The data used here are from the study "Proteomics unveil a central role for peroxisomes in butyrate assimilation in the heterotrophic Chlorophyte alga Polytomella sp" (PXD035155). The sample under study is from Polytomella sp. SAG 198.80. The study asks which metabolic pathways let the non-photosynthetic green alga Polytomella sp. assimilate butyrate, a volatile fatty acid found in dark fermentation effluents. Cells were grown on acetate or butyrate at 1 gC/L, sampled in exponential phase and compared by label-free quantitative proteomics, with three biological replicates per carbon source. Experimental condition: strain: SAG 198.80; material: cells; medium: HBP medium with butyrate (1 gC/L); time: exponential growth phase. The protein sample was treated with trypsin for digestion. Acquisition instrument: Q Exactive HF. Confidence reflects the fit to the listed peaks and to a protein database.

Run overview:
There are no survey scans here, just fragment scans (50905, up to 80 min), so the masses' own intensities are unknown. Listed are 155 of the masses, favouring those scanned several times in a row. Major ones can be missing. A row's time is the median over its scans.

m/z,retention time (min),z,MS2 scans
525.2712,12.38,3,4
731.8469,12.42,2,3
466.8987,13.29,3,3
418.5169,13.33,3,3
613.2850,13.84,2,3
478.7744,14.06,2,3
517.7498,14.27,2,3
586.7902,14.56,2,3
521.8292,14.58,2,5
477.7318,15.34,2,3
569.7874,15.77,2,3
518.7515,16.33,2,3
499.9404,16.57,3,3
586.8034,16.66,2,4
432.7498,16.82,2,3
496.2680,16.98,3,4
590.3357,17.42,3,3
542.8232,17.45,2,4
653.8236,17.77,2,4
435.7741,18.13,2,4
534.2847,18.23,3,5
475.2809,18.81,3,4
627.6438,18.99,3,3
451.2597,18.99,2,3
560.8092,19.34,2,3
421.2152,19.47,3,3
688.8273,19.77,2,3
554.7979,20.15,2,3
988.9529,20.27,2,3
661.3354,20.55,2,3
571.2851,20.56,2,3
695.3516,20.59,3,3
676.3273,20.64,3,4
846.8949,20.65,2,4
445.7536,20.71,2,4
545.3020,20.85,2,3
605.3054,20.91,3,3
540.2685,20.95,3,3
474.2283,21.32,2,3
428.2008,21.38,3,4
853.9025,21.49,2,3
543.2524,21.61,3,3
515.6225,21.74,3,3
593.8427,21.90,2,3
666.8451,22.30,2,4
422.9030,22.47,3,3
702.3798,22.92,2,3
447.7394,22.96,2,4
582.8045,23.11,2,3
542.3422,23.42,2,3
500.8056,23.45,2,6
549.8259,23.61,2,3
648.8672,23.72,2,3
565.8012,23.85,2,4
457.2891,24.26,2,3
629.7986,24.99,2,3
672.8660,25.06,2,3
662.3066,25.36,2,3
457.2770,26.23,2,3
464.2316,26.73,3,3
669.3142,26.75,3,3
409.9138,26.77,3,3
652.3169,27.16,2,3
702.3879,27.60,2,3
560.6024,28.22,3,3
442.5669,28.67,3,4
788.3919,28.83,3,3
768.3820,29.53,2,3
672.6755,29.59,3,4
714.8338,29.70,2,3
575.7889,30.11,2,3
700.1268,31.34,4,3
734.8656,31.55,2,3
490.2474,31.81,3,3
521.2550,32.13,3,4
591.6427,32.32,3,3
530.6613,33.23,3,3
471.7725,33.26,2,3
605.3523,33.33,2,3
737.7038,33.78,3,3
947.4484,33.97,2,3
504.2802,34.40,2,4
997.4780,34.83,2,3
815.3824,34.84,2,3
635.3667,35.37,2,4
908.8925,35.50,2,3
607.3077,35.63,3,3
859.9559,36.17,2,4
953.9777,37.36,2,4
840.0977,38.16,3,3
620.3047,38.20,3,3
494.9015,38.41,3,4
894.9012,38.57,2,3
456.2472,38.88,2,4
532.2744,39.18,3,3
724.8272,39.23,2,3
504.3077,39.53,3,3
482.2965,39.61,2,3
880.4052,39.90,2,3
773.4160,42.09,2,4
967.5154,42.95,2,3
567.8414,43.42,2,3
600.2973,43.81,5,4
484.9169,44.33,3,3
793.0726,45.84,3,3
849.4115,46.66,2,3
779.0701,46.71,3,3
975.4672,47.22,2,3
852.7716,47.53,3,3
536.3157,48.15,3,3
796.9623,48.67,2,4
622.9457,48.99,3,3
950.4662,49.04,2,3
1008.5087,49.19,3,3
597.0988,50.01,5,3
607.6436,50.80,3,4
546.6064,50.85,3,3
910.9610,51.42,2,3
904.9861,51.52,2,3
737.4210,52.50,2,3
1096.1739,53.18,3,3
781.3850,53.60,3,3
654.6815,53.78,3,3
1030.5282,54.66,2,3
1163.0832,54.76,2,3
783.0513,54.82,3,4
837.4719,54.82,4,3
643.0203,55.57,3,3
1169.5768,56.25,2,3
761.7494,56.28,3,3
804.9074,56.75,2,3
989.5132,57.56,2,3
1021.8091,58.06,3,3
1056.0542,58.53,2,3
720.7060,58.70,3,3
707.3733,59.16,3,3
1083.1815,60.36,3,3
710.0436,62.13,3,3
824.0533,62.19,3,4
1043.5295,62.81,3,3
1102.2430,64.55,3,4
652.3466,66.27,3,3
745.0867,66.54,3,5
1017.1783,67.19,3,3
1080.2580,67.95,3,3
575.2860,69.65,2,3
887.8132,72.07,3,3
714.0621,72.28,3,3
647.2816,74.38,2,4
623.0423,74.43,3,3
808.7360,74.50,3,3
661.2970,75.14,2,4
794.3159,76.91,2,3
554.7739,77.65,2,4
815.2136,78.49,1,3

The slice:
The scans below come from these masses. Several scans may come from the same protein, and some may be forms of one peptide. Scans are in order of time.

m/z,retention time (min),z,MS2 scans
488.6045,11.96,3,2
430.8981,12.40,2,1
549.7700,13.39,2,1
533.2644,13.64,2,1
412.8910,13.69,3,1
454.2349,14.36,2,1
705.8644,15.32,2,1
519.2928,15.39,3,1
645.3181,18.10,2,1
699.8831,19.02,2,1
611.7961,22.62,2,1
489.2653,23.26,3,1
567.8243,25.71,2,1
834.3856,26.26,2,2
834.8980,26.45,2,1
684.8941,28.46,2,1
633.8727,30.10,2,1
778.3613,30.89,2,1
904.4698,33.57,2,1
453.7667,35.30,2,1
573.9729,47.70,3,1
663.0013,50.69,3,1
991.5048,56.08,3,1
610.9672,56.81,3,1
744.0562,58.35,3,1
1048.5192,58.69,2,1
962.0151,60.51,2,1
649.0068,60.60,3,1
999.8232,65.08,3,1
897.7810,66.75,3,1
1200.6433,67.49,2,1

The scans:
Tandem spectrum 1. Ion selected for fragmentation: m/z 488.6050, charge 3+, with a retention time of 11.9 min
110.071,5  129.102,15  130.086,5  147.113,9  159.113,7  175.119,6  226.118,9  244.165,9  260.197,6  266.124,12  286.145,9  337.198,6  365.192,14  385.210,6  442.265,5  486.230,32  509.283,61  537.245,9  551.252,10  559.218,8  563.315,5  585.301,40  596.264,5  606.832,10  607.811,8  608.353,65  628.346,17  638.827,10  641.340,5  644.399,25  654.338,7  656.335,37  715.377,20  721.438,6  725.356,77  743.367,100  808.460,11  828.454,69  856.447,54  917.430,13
Call: AREEVASLVGAHPK
Reliability: 0.99
Protein: cysteine desulfurase (PPAR00522_LOCUS11277, A0A6U0VN47, Polytomella parva)
Assignments: 110.07 = imm H, 129.10 = y(1)-18, 130.09 = y(1)-17, 147.11 = y(1), 244.17 = y(2), 266.12 = internal GAH, 365.19 = internal VGAH, 486.23 = b(4), 509.28 = y(5), 585.30 = b(5), 608.35 = y(6), 628.35 = a(6), 656.34 = b(6), 715.38 = a(7), 721.44 = y(7), 725.36 = b(7)-18, 743.37 = b(7), 808.46 = y(8), 828.45 = a(8), 856.45 = b(8)

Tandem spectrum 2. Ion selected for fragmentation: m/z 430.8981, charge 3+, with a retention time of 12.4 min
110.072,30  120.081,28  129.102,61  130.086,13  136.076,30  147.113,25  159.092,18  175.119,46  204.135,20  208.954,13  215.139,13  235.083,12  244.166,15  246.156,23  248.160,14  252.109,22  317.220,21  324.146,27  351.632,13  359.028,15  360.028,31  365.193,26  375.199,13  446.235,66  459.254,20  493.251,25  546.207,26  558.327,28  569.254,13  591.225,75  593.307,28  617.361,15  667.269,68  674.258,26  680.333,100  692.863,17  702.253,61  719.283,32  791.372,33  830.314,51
Call: GKPTVQSFAEAR
Reliability: 0.99
Protein: DNA-directed RNA polymerase (PPAR00522_LOCUS6298, A0A6U0UTK4, Polytomella parva)
Assignments: 120.08 = imm F, 175.12 = y(1), 246.16 = y(2), 375.20 = y(3), 446.24 = y(4), 593.31 = y(5), 680.33 = y(6), 791.37 = y(7)-17

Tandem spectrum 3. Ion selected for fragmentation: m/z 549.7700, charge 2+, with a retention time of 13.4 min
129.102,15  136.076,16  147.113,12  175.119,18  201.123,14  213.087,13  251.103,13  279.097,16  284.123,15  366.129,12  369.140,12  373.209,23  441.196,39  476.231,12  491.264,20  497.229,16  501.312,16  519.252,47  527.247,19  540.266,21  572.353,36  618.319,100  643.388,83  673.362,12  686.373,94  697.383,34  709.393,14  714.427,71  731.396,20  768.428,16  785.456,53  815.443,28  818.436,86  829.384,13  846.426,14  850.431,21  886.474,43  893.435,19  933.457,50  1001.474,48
Call: PDAEPIDDVK
Reliability: 0.99
Protein: Translocation protein SEC62 (PPAR00522_LOCUS10353, A0A7S0YFT9, Polytomella parva)
Assignments: 129.10 = y(1)-18, 147.11 = y(1), 213.09 = b(2), 284.12 = b(3), 476.23 = y(4), 686.37 = y(6), 1001.47 = y(9)

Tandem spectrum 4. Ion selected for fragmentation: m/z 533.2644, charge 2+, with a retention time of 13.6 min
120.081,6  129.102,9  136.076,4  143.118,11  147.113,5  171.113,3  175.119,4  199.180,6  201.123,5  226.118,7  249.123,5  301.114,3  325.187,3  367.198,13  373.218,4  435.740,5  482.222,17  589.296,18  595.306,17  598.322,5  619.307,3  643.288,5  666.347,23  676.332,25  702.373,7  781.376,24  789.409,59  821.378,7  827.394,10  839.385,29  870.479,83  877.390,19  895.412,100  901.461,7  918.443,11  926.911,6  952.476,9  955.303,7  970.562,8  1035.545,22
Call: FESISEPTR
Reliability: 0.99
Protein: Mitochondrial carrier protein (PPAR00522_LOCUS8635, A0A7S0UYC6, Polytomella parva)
Assignments: 120.08 = imm F, 175.12 = y(1), 249.12 = a(2), 373.22 = y(3), 589.30 = y(5), 702.37 = y(6), 789.41 = y(7), 918.44 = y(8)

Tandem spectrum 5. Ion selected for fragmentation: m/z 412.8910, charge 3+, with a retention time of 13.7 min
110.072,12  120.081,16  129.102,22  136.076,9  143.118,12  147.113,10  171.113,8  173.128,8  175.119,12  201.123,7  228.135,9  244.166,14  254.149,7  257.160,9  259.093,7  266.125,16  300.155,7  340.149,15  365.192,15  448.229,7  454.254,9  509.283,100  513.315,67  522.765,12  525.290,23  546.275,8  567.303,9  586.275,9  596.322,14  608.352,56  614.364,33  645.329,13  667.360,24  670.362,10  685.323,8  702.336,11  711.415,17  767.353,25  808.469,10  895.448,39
Compared with scan 1, this peptide measures about 227.14 Da lighter. Recurring here: that scan's y(1), y(2), y(5), y(6) and y(8). Shifted by that mass: scan 1's b(4) to 259.09 (b(2) here).
Call: EEVASLVGAHPK
Reliability: 0.99
Protein: cysteine desulfurase (PPAR00522_LOCUS11277, A0A6U0VN47, Polytomella parva)
Assignments: 110.07 = imm H, 129.10 = y(1)-18, 147.11 = y(1), 228.14 = internal VGA, 244.17 = y(2), 259.09 = b(2), 266.13 = internal GAH, 300.16 = internal EVA, 340.15 = b(3)-18, 365.19 = internal VGAH, 509.28 = y(5), 608.35 = y(6), 808.47 = y(8)
Likely also present: EDLDVAAAAAHR/3 at m/z 413.54, with 175.12 = y(1), 454.25 = y(4), 525.29 = y(5), 596.32 = y(6), 667.36 = y(7)

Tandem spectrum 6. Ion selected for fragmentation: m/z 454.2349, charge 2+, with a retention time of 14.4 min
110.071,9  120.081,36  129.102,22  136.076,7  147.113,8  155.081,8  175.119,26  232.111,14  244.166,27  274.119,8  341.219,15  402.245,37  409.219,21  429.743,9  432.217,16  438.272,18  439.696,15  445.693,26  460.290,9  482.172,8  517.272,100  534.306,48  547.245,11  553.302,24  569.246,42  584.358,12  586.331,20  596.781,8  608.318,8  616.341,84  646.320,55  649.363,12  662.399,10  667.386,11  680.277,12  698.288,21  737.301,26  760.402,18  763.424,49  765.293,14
Call: GSFVDVQR
Reliability: 0.99
Protein: Starch synthase, chloroplastic/amyloplastic (PPAR00522_LOCUS18337, A0A7S0YPD4, Polytomella parva)
Assignments: 120.08 = imm F, 175.12 = y(1), 274.12 = b(3)-18, 402.25 = y(3), 517.27 = y(4), 616.34 = y(5)

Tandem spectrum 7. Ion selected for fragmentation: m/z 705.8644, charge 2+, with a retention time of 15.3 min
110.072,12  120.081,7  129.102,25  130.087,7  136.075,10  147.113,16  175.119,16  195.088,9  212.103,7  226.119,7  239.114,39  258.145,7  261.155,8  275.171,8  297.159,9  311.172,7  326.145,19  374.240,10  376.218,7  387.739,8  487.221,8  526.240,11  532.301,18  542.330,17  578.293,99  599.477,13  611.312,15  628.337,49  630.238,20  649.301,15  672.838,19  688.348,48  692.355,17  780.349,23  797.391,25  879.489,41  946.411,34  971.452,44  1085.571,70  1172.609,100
Call: THSPDAELLAASAK
Reliability: 0.90
Protein: Translocation protein SEC62 (PPAR00522_LOCUS10353, A0A7S0YFT9, Polytomella parva)
Assignments: 110.07 = imm H, 129.10 = y(1)-18, 130.09 = y(1)-17, 147.11 = y(1), 239.11 = b(2), 326.15 = b(3), 376.22 = y(4), 542.33 = y(6)-18, 578.29 = y(12)-17(2+), 1085.57 = y(11), 1172.61 = y(12)

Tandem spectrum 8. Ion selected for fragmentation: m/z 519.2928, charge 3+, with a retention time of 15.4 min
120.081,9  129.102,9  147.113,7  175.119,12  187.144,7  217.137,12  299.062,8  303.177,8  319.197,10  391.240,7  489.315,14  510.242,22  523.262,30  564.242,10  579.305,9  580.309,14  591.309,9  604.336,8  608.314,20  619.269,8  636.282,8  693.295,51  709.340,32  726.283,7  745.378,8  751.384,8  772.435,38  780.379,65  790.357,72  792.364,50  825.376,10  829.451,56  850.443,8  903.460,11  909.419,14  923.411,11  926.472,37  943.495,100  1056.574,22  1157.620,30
Call: LANVTINGPADVSKR via the M+1 peak
Reliability: 0.98
Protein: cysteine desulfurase (PPAR00522_LOCUS11277, A0A6U0VN47, Polytomella parva)
Assignments: 175.12 = y(1), 489.32 = y(4), 604.34 = y(5), 772.44 = y(7), 829.45 = y(8), 926.47 = y(9)-17, 943.50 = y(9), 1056.57 = y(10), 1157.62 = y(11)

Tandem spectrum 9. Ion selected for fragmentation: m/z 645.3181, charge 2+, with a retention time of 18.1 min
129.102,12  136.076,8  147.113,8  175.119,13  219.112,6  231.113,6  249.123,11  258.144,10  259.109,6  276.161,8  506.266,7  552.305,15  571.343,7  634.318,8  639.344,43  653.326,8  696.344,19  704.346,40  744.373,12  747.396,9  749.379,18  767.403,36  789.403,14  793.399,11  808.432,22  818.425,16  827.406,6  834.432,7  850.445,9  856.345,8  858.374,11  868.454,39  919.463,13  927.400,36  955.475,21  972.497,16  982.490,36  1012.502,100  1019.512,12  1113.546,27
Call: EFGSTQSTYLR via the M+1 peak
Reliability: 0.90
Protein: DNA-directed RNA polymerase (PPAR00522_LOCUS6298, A0A6U0UTK4, Polytomella parva)
Assignments: 136.08 = imm Y, 175.12 = y(1), 249.12 = a(2), 259.11 = b(2)-18, 639.34 = y(5), 767.40 = y(6), 850.45 = y(7)-18, 868.45 = y(7), 955.48 = y(8), 1012.50 = y(9)

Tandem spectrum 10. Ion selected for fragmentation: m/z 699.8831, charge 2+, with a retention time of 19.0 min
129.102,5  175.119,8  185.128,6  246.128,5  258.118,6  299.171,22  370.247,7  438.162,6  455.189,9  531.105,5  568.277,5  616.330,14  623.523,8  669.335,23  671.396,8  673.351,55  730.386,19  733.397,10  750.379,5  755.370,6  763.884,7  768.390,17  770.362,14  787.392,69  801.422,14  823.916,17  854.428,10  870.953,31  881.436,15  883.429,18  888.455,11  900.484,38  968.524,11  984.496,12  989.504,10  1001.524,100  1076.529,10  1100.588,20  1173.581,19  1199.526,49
Call: LANVTINGPADVSK
Reliability: 0.99
Protein: cysteine desulfurase (PPAR00522_LOCUS11277, A0A6U0VN47, Polytomella parva)
Assignments: 129.10 = y(1)-18, 185.13 = b(2), 299.17 = b(3), 616.33 = y(6), 673.35 = y(7), 770.36 = y(8)-17, 787.39 = y(8), 900.48 = y(9), 984.50 = y(10)-17, 1001.52 = y(10), 1100.59 = y(11)

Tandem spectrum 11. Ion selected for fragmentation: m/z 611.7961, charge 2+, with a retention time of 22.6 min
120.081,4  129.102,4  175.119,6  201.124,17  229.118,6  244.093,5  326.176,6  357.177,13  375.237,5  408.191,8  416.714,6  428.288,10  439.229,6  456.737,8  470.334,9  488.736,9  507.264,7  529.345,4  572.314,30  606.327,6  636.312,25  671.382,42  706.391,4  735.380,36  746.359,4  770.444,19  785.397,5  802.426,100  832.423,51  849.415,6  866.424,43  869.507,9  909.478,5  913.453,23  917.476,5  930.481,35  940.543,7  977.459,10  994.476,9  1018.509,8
Call: ADGFPEVVC(cam)TK
Reliability: 0.90
Protein: ribose-phosphate diphosphokinase (PPAR00522_LOCUS17042, A0A7S0YMS6, Polytomella parva)
Assignments: 120.08 = imm F, 129.10 = y(1)-18, 244.09 = b(3), 408.19 = y(3), 416.71 = y(7)(2+), 507.26 = y(4), 606.33 = y(5), 832.42 = y(7), 1018.51 = y(9)-18

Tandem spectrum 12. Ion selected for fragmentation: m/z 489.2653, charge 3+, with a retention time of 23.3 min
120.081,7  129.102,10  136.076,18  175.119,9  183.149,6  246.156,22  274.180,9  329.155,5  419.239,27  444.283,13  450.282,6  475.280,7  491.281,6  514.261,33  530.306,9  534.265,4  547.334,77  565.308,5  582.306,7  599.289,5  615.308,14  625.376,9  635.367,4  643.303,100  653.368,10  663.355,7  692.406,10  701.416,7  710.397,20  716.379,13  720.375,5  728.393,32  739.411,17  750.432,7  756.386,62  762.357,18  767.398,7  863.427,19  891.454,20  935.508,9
Call: RLEDELYPFRK
Reliability: 0.99
Protein: Uncharacterized protein (PPAR00522_LOCUS15122, A0A7S0YPC4, Polytomella parva)
Assignments: 120.08 = imm F, 129.10 = y(1)-18, 136.08 = imm Y, 450.28 = y(3), 514.26 = b(4), 530.31 = y(4)-17, 547.33 = y(4), 615.31 = a(5), 643.30 = b(5), 710.40 = y(5), 728.39 = a(6), 756.39 = b(6)

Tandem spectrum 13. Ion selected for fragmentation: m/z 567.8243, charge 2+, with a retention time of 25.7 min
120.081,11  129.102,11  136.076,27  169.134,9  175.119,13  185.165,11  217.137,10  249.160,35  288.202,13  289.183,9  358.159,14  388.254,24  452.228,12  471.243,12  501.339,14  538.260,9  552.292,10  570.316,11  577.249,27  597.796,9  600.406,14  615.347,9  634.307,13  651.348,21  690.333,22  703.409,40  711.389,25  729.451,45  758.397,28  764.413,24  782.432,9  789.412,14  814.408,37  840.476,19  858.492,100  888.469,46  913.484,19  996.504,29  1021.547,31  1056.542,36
Call: LYEEVLVAAK
Reliability: 0.99
Protein: Starch synthase, chloroplastic/amyloplastic (PPAR00522_LOCUS18337, A0A7S0YPD4, Polytomella parva)
Assignments: 129.10 = y(1)-18, 136.08 = imm Y, 249.16 = a(2), 289.18 = y(3), 358.16 = internal EEV, 388.25 = y(4), 471.24 = internal EEVL, 501.34 = y(5), 600.41 = y(6), 634.31 = b(5), 729.45 = y(7), 840.48 = y(8)-18, 858.49 = y(8), 1021.55 = y(9)

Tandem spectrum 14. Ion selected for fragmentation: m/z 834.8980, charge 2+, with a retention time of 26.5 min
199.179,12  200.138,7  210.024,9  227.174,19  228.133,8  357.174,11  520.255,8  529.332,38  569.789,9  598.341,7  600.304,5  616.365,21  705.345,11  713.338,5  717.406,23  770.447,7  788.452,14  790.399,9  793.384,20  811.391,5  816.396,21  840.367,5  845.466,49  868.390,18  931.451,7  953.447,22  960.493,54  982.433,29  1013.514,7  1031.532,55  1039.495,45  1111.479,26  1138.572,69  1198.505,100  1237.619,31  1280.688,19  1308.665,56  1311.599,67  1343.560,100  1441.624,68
Call: NLELSENYC(cam)EQLR via the M+1 peak
Reliability: 0.90
Protein: Starch synthase, chloroplastic/amyloplastic (PPAR00522_LOCUS18337, A0A7S0YPD4, Polytomella parva)
Assignments: 200.14 = a(2), 228.13 = b(2), 357.17 = b(3), 868.39 = y(6), 982.43 = y(7), 1111.48 = y(8), 1198.51 = y(9), 1311.60 = y(10)

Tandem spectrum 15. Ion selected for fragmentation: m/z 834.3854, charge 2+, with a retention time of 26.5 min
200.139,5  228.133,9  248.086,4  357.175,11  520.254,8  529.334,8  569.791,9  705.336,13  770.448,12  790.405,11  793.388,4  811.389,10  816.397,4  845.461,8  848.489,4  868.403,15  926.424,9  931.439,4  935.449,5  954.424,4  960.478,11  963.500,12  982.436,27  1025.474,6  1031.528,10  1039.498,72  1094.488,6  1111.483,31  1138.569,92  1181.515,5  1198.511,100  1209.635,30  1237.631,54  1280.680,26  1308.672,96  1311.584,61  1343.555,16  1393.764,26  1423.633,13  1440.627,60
Call: NLELSENYC(cam)EQLR
Reliability: 0.99
Protein: Starch synthase, chloroplastic/amyloplastic (PPAR00522_LOCUS18337, A0A7S0YPD4, Polytomella parva)
Assignments: 200.14 = a(2), 228.13 = b(2), 357.18 = b(3), 705.34 = y(5), 868.40 = y(6), 982.44 = y(7), 1111.48 = y(8), 1198.51 = y(9), 1311.58 = y(10), 1423.63 = y(11)-17, 1440.63 = y(11)

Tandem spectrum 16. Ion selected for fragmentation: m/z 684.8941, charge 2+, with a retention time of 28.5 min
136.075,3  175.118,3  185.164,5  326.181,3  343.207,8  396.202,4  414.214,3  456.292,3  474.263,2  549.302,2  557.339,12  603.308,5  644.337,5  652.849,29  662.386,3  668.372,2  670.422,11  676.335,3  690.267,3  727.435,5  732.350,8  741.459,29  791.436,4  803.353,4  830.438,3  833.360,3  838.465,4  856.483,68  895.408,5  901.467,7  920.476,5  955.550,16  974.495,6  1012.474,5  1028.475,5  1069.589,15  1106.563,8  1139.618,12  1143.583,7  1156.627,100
Call: IVSNVDALTIPAR
Reliability: 0.99
Protein: ribose-phosphate diphosphokinase (PPAR00522_LOCUS17042, A0A7S0YMS6, Polytomella parva)
Assignments: 175.12 = y(1), 185.16 = a(2), 326.18 = y(3)-17, 343.21 = y(3), 456.29 = y(4), 557.34 = y(5), 670.42 = y(6), 741.46 = y(7), 856.48 = y(8), 955.55 = y(9), 1069.59 = y(10), 1156.63 = y(11)

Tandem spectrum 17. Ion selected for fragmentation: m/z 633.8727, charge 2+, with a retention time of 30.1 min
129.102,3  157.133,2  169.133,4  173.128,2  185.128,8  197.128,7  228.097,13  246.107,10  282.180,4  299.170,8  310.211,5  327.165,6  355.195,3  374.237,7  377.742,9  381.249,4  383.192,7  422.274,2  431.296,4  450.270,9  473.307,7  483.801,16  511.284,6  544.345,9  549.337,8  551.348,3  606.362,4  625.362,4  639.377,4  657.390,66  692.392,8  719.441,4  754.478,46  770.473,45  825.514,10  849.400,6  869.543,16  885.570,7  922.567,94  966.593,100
Call: SGTVPAPLAVGLGK
Reliability: 0.99
Protein: cysteine desulfurase (PPAR00522_LOCUS11277, A0A6U0VN47, Polytomella parva)
Assignments: 129.10 = y(1)-18, 228.10 = b(3)-18, 246.11 = b(3), 282.18 = internal APL, 327.17 = b(4)-18, 355.20 = internal GTVP, 374.24 = y(4), 377.74 = y(8)(2+), 381.25 = internal PLAV, 450.27 = internal PAPLA, 473.31 = y(5), 544.35 = y(6), 549.34 = internal PAPLAV, 551.35 = internal PLAVGL, 625.36 = p-17(2+), 754.48 = y(8), 825.51 = y(9), 922.57 = y(10)

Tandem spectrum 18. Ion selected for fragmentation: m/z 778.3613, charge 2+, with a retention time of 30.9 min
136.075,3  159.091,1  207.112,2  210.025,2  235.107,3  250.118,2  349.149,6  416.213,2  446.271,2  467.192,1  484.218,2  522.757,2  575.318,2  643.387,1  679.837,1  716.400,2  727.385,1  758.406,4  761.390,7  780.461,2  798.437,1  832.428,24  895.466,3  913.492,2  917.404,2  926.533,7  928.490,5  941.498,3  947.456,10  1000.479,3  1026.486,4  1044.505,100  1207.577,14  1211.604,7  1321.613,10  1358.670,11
Call: YANYPDAWETGIR
Reliability: 0.99
Protein: Starch synthase, chloroplastic/amyloplastic (PPAR00522_LOCUS18337, A0A7S0YPD4, Polytomella parva)
Assignments: 136.08 = imm Y, 159.09 = imm W, 207.11 = a(2), 235.11 = b(2), 349.15 = b(3), 446.27 = y(4), 522.76 = y(9)(2+), 575.32 = y(5), 761.39 = y(6), 832.43 = y(7), 947.46 = y(8), 1044.51 = y(9), 1207.58 = y(10), 1321.61 = y(11)

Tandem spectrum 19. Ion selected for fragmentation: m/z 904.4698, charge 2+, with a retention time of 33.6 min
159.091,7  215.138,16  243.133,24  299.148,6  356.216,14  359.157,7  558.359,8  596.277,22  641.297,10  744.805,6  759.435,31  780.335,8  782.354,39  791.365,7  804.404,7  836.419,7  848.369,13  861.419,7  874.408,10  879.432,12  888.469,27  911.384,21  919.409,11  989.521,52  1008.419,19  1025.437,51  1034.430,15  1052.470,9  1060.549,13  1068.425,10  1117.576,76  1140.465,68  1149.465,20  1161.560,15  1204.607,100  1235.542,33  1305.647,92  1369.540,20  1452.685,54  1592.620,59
Call: EIIFTSGATESNNLALK
Reliability: 0.99
Protein: cysteine desulfurase (PPAR00522_LOCUS11277, A0A6U0VN47, Polytomella parva)
Assignments: 215.14 = a(2), 243.13 = b(2), 356.22 = b(3), 558.36 = y(5), 759.44 = y(7), 888.47 = y(8), 989.52 = y(9), 1060.55 = y(10), 1117.58 = y(11), 1204.61 = y(12), 1305.65 = y(13)

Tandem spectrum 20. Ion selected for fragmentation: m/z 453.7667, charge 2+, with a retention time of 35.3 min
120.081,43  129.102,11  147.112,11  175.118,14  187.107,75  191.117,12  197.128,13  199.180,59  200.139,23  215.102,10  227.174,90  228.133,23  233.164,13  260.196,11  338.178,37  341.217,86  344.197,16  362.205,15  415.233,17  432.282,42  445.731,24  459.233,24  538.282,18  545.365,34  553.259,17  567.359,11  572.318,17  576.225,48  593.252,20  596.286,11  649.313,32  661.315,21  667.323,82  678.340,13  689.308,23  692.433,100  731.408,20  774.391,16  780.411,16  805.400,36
Call: DVFLTALK
Reliability: 0.99
Protein: 2-C-methyl-D-erythritol 4-phosphate cytidylyltransferase, chloroplastic (PPAR00522_LOCUS17020, A0A6U0XUU9, Polytomella parva)
Assignments: 120.08 = imm F, 129.10 = y(1)-18, 147.11 = y(1), 187.11 = a(2), 215.10 = b(2), 260.20 = y(2), 344.20 = internal FLT-18, 362.21 = internal FLT, 432.28 = y(4), 545.37 = y(5), 692.43 = y(6)

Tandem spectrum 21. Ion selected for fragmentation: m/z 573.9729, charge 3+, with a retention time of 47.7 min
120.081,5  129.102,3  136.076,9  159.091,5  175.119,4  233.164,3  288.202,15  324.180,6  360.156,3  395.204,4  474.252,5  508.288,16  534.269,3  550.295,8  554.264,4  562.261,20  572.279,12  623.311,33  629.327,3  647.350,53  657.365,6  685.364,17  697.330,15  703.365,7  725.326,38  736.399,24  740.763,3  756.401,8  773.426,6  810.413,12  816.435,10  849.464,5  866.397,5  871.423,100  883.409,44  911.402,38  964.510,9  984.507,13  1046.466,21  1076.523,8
Call: RAQESLADLLDLYGR
Reliability: 0.99
Protein: Translocation protein SEC62 (PPAR00522_LOCUS10353, A0A7S0YFT9, Polytomella parva)
Assignments: 136.08 = imm Y, 175.12 = y(1), 395.20 = y(3), 508.29 = y(4), 554.26 = b(5)-18, 572.28 = b(5), 623.31 = y(5), 657.37 = a(6), 685.36 = b(6), 736.40 = y(6), 756.40 = b(7), 871.42 = b(8), 964.51 = y(8), 984.51 = b(9)

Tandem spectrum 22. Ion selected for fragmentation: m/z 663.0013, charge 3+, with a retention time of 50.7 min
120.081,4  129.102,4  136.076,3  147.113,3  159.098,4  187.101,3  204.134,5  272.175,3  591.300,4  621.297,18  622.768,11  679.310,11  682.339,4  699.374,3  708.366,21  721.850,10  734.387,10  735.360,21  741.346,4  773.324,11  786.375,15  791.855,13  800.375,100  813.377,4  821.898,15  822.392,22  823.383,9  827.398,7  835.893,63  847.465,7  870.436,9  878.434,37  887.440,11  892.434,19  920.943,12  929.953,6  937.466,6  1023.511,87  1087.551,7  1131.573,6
Call: RGEWEDAERDLLEALGK
Reliability: 0.99
Protein: Coatomer subunit epsilon (PPAR00522_LOCUS17891, A0A7S0VBN2, Polytomella parva)
Assignments: 129.10 = y(1)-18, 147.11 = y(1), 204.13 = y(2), 622.77 = b(10)(2+), 679.31 = b(11)(2+), 773.32 = b(6), 791.86 = b(13)-17(2+), 800.38 = b(13)(2+), 835.89 = b(14)(2+), 878.43 = y(15)-18(2+), 887.44 = y(15)(2+), 892.43 = b(15)(2+), 920.94 = b(16)(2+)

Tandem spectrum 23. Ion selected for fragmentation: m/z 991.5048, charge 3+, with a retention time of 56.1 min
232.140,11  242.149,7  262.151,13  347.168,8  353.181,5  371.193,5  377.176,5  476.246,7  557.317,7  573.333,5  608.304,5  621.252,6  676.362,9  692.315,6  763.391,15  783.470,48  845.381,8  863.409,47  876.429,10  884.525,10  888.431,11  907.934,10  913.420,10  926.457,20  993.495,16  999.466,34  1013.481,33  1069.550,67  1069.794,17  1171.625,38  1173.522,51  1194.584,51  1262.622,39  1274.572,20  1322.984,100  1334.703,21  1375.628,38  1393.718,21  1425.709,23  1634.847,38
Call: IQEASYIYQELGDKYTWTPLLLN(deam)GR
Reliability: 0.90
Protein: Coatomer subunit epsilon (PPAR00522_LOCUS17891, A0A7S0VBN2, Polytomella parva)
Assignments: 232.14 = y(2), 242.15 = b(2), 347.17 = y(3), 353.18 = b(3)-18, 371.19 = b(3), 573.33 = y(5), 692.32 = b(6), 783.47 = y(7), 884.53 = y(8), 1171.63 = y(10), 1334.70 = y(11), 1634.85 = y(14)

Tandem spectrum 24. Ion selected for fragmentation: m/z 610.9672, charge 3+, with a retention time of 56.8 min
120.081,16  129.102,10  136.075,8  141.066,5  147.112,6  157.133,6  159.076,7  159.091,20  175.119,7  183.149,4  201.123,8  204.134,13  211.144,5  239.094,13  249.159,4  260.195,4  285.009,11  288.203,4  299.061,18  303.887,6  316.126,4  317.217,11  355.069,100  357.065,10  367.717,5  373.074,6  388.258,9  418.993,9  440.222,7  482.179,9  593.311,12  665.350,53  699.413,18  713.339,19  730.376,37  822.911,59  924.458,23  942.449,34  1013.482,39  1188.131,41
Call: GEWEDAERDLLEALGK
Reliability: 0.90
Protein: Coatomer subunit epsilon (PPAR00522_LOCUS17891, A0A7S0VBN2, Polytomella parva)
Assignments: 129.10 = y(1)-18, 147.11 = y(1), 159.08 = a(2), 159.09 = imm W, 204.13 = y(2), 317.22 = y(3), 388.26 = y(4), 665.35 = y(12)(2+), 822.91 = y(14)(2+)

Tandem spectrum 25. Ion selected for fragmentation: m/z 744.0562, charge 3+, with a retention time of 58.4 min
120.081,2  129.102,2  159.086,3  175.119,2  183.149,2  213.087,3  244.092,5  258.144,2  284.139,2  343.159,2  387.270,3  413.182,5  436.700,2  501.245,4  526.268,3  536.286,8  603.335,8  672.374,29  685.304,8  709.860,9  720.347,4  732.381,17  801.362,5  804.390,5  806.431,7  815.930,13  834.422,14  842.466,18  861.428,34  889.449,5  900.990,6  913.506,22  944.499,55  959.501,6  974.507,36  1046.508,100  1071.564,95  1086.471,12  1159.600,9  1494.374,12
Call: DAGVSGLLVPDIPLEETDIVR with a sodium ion in place of a proton (+21.982 Da) (unlocalised)
Reliability: 0.90
Protein: tryptophan synthase (A6XGU3, Polytomella parva)
Assignments: 175.12 = y(1), 244.09 = b(3), 258.14 = internal SGL, 343.16 = b(4), 387.27 = y(3), 536.29 = y(9)(2+), 603.34 = y(5), 685.30 = internal PLEETD, 709.86 = y(12)(2+), 732.38 = y(6), 815.93 = y(14)(2+), 861.43 = y(7), 900.99 = y(16)(2+), 944.50 = y(17)(2+), 974.51 = y(8), 1046.51 = b(11), 1071.56 = y(9), 1159.60 = b(12)

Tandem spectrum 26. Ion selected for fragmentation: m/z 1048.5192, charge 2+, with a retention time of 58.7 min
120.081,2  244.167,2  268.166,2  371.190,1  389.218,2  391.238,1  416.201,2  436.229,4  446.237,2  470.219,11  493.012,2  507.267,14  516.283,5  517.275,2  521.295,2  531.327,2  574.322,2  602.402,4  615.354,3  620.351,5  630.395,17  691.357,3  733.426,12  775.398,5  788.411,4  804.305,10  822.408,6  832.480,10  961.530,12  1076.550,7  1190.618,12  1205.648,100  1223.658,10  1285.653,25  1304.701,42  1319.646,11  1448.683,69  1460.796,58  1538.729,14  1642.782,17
Call: C(cam)LNFIEENDEVLIAGFGR
Reliability: 0.90
Protein: 40S ribosomal protein S23 (PPAR00522_LOCUS13621, A0A7S0V388, Polytomella parva)
Assignments: 120.08 = imm F, 389.22 = internal IAGF, 436.23 = y(4), 507.27 = y(5), 620.35 = y(6), 733.43 = y(7), 961.53 = y(9), 1076.55 = y(10), 1190.62 = y(11), 1319.65 = y(12), 1448.68 = y(13), 1642.78 = b(14)-18

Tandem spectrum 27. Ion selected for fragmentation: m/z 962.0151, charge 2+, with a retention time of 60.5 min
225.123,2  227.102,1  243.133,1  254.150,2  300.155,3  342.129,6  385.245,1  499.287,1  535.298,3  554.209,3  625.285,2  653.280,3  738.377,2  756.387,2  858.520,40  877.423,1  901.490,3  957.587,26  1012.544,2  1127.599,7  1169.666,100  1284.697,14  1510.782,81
Call: ELGLPEDPDVPLLGFVGR
Reliability: 0.90
Protein: Starch synthase, chloroplastic/amyloplastic (PPAR00522_LOCUS18337, A0A7S0YPD4, Polytomella parva)
Assignments: 225.12 = b(2)-18, 227.10 = internal PE, 243.13 = b(2), 300.16 = b(3), 342.13 = internal PED, 535.30 = y(5), 554.21 = internal PEDPD, 653.28 = internal PEDPDV, 858.52 = y(8), 957.59 = y(9), 1169.67 = y(11), 1284.70 = y(12), 1510.78 = y(14)

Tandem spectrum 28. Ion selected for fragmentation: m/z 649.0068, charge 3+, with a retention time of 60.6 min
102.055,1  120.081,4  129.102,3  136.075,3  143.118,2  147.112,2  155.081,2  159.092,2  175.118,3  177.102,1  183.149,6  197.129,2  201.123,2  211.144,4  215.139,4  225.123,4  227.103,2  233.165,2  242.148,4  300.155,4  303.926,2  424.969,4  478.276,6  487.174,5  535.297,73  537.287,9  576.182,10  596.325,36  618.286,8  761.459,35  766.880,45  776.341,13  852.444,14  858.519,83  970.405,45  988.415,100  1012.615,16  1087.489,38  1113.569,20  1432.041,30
Relative to scan 27, the neutral mass is about 21.98 Da heavier. Shared peaks include that scan's b(3), y(5) and y(8).
Call: ELGLPEDPDVPLLGFVGR with a sodium ion in place of a proton (+21.982 Da); the site is not settled
Reliability: 0.90
Protein: Starch synthase, chloroplastic/amyloplastic (PPAR00522_LOCUS18337, A0A7S0YPD4, Polytomella parva)
Assignments: 102.06 = a(1), 120.08 = imm F, 175.12 = y(1), 183.15 = internal LP-28, 197.13 = internal VP, 211.14 = internal LP, 215.14 = a(2), 225.12 = b(2)-18, 227.10 = internal PE, 300.16 = b(3), 478.28 = y(4), 535.30 = y(5), 596.33 = y(11)(2+), 761.46 = y(7), 766.88 = y(14)(2+), 858.52 = y(8), 970.41 = b(9)-18, 988.42 = b(9), 1087.49 = b(10)

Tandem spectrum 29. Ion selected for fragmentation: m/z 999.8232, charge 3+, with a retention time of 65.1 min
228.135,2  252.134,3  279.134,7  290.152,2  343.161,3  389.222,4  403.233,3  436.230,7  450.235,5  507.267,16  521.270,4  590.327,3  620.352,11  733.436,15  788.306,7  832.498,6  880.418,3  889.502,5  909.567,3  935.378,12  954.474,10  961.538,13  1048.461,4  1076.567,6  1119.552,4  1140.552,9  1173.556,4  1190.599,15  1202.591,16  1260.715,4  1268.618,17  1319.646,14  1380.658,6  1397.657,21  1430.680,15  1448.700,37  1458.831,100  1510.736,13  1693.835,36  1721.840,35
Relative to scan 26, this peptide measures about 901.42 Da heavier. Shared peaks include scan 26's y(5), y(6), y(7), y(9), y(10), y(11), y(12) and y(13).
Call: IAAFVPMDGC(cam)LNFIEENDEVLIAGFGR
Reliability: 0.90
Protein: 40S ribosomal protein S23 (PPAR00522_LOCUS13621, A0A7S0V388, Polytomella parva)
Assignments: 290.15 = internal AAF, 403.23 = b(4), 436.23 = y(4), 507.27 = y(5), 620.35 = y(6), 733.44 = y(7), 832.50 = y(8), 961.54 = y(9), 1076.57 = y(10), 1190.60 = y(11), 1319.65 = y(12), 1430.68 = y(13)-18, 1448.70 = y(13)

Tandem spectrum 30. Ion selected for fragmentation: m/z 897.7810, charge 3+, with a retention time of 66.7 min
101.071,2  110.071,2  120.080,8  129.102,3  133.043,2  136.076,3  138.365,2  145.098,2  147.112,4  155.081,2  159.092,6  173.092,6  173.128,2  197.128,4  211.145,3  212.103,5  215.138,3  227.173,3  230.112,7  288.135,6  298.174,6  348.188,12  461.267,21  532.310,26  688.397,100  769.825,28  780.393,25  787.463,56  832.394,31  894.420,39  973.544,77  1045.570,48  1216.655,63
Call: AMATQDDDATLTQLATAWVGVALGGSK
Reliability: 0.90
Protein: Coatomer subunit epsilon (PPAR00522_LOCUS17891, A0A7S0VBN2, Polytomella parva)
Assignments: 101.07 = imm Q, 129.10 = y(1)-18, 145.10 = internal AT-28, 147.11 = y(1), 155.08 = internal AT-18, 159.09 = imm W, 173.09 = internal AT, 197.13 = internal TL-18, 212.10 = internal TQ-18, 215.14 = internal TL, 230.11 = internal TQ, 348.19 = y(4), 461.27 = y(5), 532.31 = y(6), 688.40 = y(8), 787.46 = y(9), 973.54 = y(10), 1216.66 = y(13)

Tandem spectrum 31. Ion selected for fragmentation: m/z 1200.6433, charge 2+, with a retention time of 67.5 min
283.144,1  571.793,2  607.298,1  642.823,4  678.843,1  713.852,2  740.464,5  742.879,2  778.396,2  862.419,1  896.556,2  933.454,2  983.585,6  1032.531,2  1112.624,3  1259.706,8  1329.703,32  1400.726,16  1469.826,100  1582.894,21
Call: FYFGDSVLPLFESGVPLLLER via the M+2 peak
Reliability: 0.90
Protein: ribose-phosphate diphosphokinase (PPAR00522_LOCUS17042, A0A7S0YMS6, Polytomella parva)
Assignments: 283.14 = a(2), 740.46 = y(6), 896.56 = y(8), 983.59 = y(9), 1112.62 = y(10), 1259.71 = y(11), 1469.83 = y(13), 1582.89 = y(14)

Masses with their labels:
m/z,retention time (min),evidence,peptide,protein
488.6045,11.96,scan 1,AREEVASLVGAHPK,cysteine desulfurase (A0A6U0VN47)
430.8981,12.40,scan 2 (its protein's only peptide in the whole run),GKPTVQSFAEAR,DNA-directed RNA polymerase (A0A6U0UTK4) (rests on one peptide)
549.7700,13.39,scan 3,PDAEPIDDVK,Translocation protein SEC62 (A0A7S0YFT9)
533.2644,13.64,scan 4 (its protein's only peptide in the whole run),FESISEPTR,Mitochondrial carrier protein (A0A7S0UYC6) (rests on one peptide)
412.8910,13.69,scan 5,EEVASLVGAHPK,cysteine desulfurase (A0A6U0VN47)
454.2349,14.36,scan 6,GSFVDVQR,"Starch synthase, chloroplastic/amyloplastic (A0A7S0YPD4)"
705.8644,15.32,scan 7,THSPDAELLAASAK,Translocation protein SEC62 (A0A7S0YFT9)
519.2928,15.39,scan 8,LANVTINGPADVSKR via the M+1 peak,cysteine desulfurase (A0A6U0VN47)
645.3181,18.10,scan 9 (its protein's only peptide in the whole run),EFGSTQSTYLR via the M+1 peak,DNA-directed RNA polymerase (A0A6U0UTK4) (rests on one peptide)
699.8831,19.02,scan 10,LANVTINGPADVSK,cysteine desulfurase (A0A6U0VN47)
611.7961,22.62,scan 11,ADGFPEVVC(cam)TK,ribose-phosphate diphosphokinase (A0A7S0YMS6)
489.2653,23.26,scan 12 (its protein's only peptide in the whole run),RLEDELYPFRK,Uncharacterized protein (A0A7S0YPC4) (rests on one peptide)
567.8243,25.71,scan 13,LYEEVLVAAK,"Starch synthase, chloroplastic/amyloplastic (A0A7S0YPD4)"
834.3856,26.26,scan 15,NLELSENYC(cam)EQLR,"Starch synthase, chloroplastic/amyloplastic (A0A7S0YPD4)"
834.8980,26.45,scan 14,NLELSENYC(cam)EQLR via the M+1 peak,"Starch synthase, chloroplastic/amyloplastic (A0A7S0YPD4)"
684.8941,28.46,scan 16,IVSNVDALTIPAR,ribose-phosphate diphosphokinase (A0A7S0YMS6)
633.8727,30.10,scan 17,SGTVPAPLAVGLGK,cysteine desulfurase (A0A6U0VN47)
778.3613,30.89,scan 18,YANYPDAWETGIR,"Starch synthase, chloroplastic/amyloplastic (A0A7S0YPD4)"
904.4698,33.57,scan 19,EIIFTSGATESNNLALK,cysteine desulfurase (A0A6U0VN47)
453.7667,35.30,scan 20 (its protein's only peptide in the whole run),DVFLTALK,"2-C-methyl-D-erythritol 4-phosphate cytidylyltransferase, chloroplastic (A0A6U0XUU9) (rests on one peptide)"
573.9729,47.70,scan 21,RAQESLADLLDLYGR,Translocation protein SEC62 (A0A7S0YFT9)
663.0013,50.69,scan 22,RGEWEDAERDLLEALGK,Coatomer subunit epsilon (A0A7S0VBN2)
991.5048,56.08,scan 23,IQEASYIYQELGDKYTWTPLLLN(deam)GR,Coatomer subunit epsilon (A0A7S0VBN2)
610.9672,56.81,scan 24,GEWEDAERDLLEALGK,Coatomer subunit epsilon (A0A7S0VBN2)
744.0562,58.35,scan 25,"DAGVSGLLVPDIPLEETDIVR plus a sodium ion in place of a proton (+21.982 Da), site not determined",tryptophan synthase (A6XGU3)
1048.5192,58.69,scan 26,C(cam)LNFIEENDEVLIAGFGR,40S ribosomal protein S23 (A0A7S0V388)
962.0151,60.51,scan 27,ELGLPEDPDVPLLGFVGR,"Starch synthase, chloroplastic/amyloplastic (A0A7S0YPD4)"
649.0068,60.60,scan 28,ELGLPEDPDVPLLGFVGR with a sodium ion in place of a proton (+21.982 Da); the site is not settled,"Starch synthase, chloroplastic/amyloplastic (A0A7S0YPD4)"
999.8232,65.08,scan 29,IAAFVPMDGC(cam)LNFIEENDEVLIAGFGR,40S ribosomal protein S23 (A0A7S0V388)
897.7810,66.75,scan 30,AMATQDDDATLTQLATAWVGVALGGSK,Coatomer subunit epsilon (A0A7S0VBN2)
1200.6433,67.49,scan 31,FYFGDSVLPLFESGVPLLLER via the M+2 peak,ribose-phosphate diphosphokinase (A0A7S0YMS6)

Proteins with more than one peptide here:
- Scans 1, 5, 8, 10, 17 and 19: 6 peptides of cysteine desulfurase (PPAR00522_LOCUS11277, A0A6U0VN47, Polytomella parva). These scans cover residues 105-135, 294-307 and 338-352 of its 460 residues.
- Scans 2 and 9: 2 peptides of DNA-directed RNA polymerase (PPAR00522_LOCUS6298, A0A6U0UTK4, Polytomella parva). These scans cover residues 187-198 and 528-538 of its 1030 residues.
- Scans 3, 7 and 21: 3 peptides of Translocation protein SEC62 (PPAR00522_LOCUS10353, A0A7S0YFT9, Polytomella parva). These scans cover residues 2-11 and 251-279 of its 290 residues.
- Scans 6, 13, 14, 15, 18, 27 and 28: 5 peptides of Starch synthase, chloroplastic/amyloplastic (PPAR00522_LOCUS18337, A0A7S0YPD4, Polytomella parva). These scans cover residues 201-213, 341-353, 454-471, 615-622 and 637-646 of its 649 residues.
- Scans 11, 16 and 31: 3 peptides of ribose-phosphate diphosphokinase (PPAR00522_LOCUS17042, A0A7S0YMS6, Polytomella parva). These scans cover residues 22-34, 178-198 and 227-237 of its 354 residues.
- Scans 22, 23, 24 and 30: 4 peptides of Coatomer subunit epsilon (PPAR00522_LOCUS17891, A0A7S0VBN2, Polytomella parva). These scans cover residues 157-208 and 215-231 of its 288 residues.
- Scans 26 and 29: 2 peptides of 40S ribosomal protein S23 (PPAR00522_LOCUS13621, A0A7S0V388, Polytomella parva). These scans cover residues 80-106 of its 142 residues.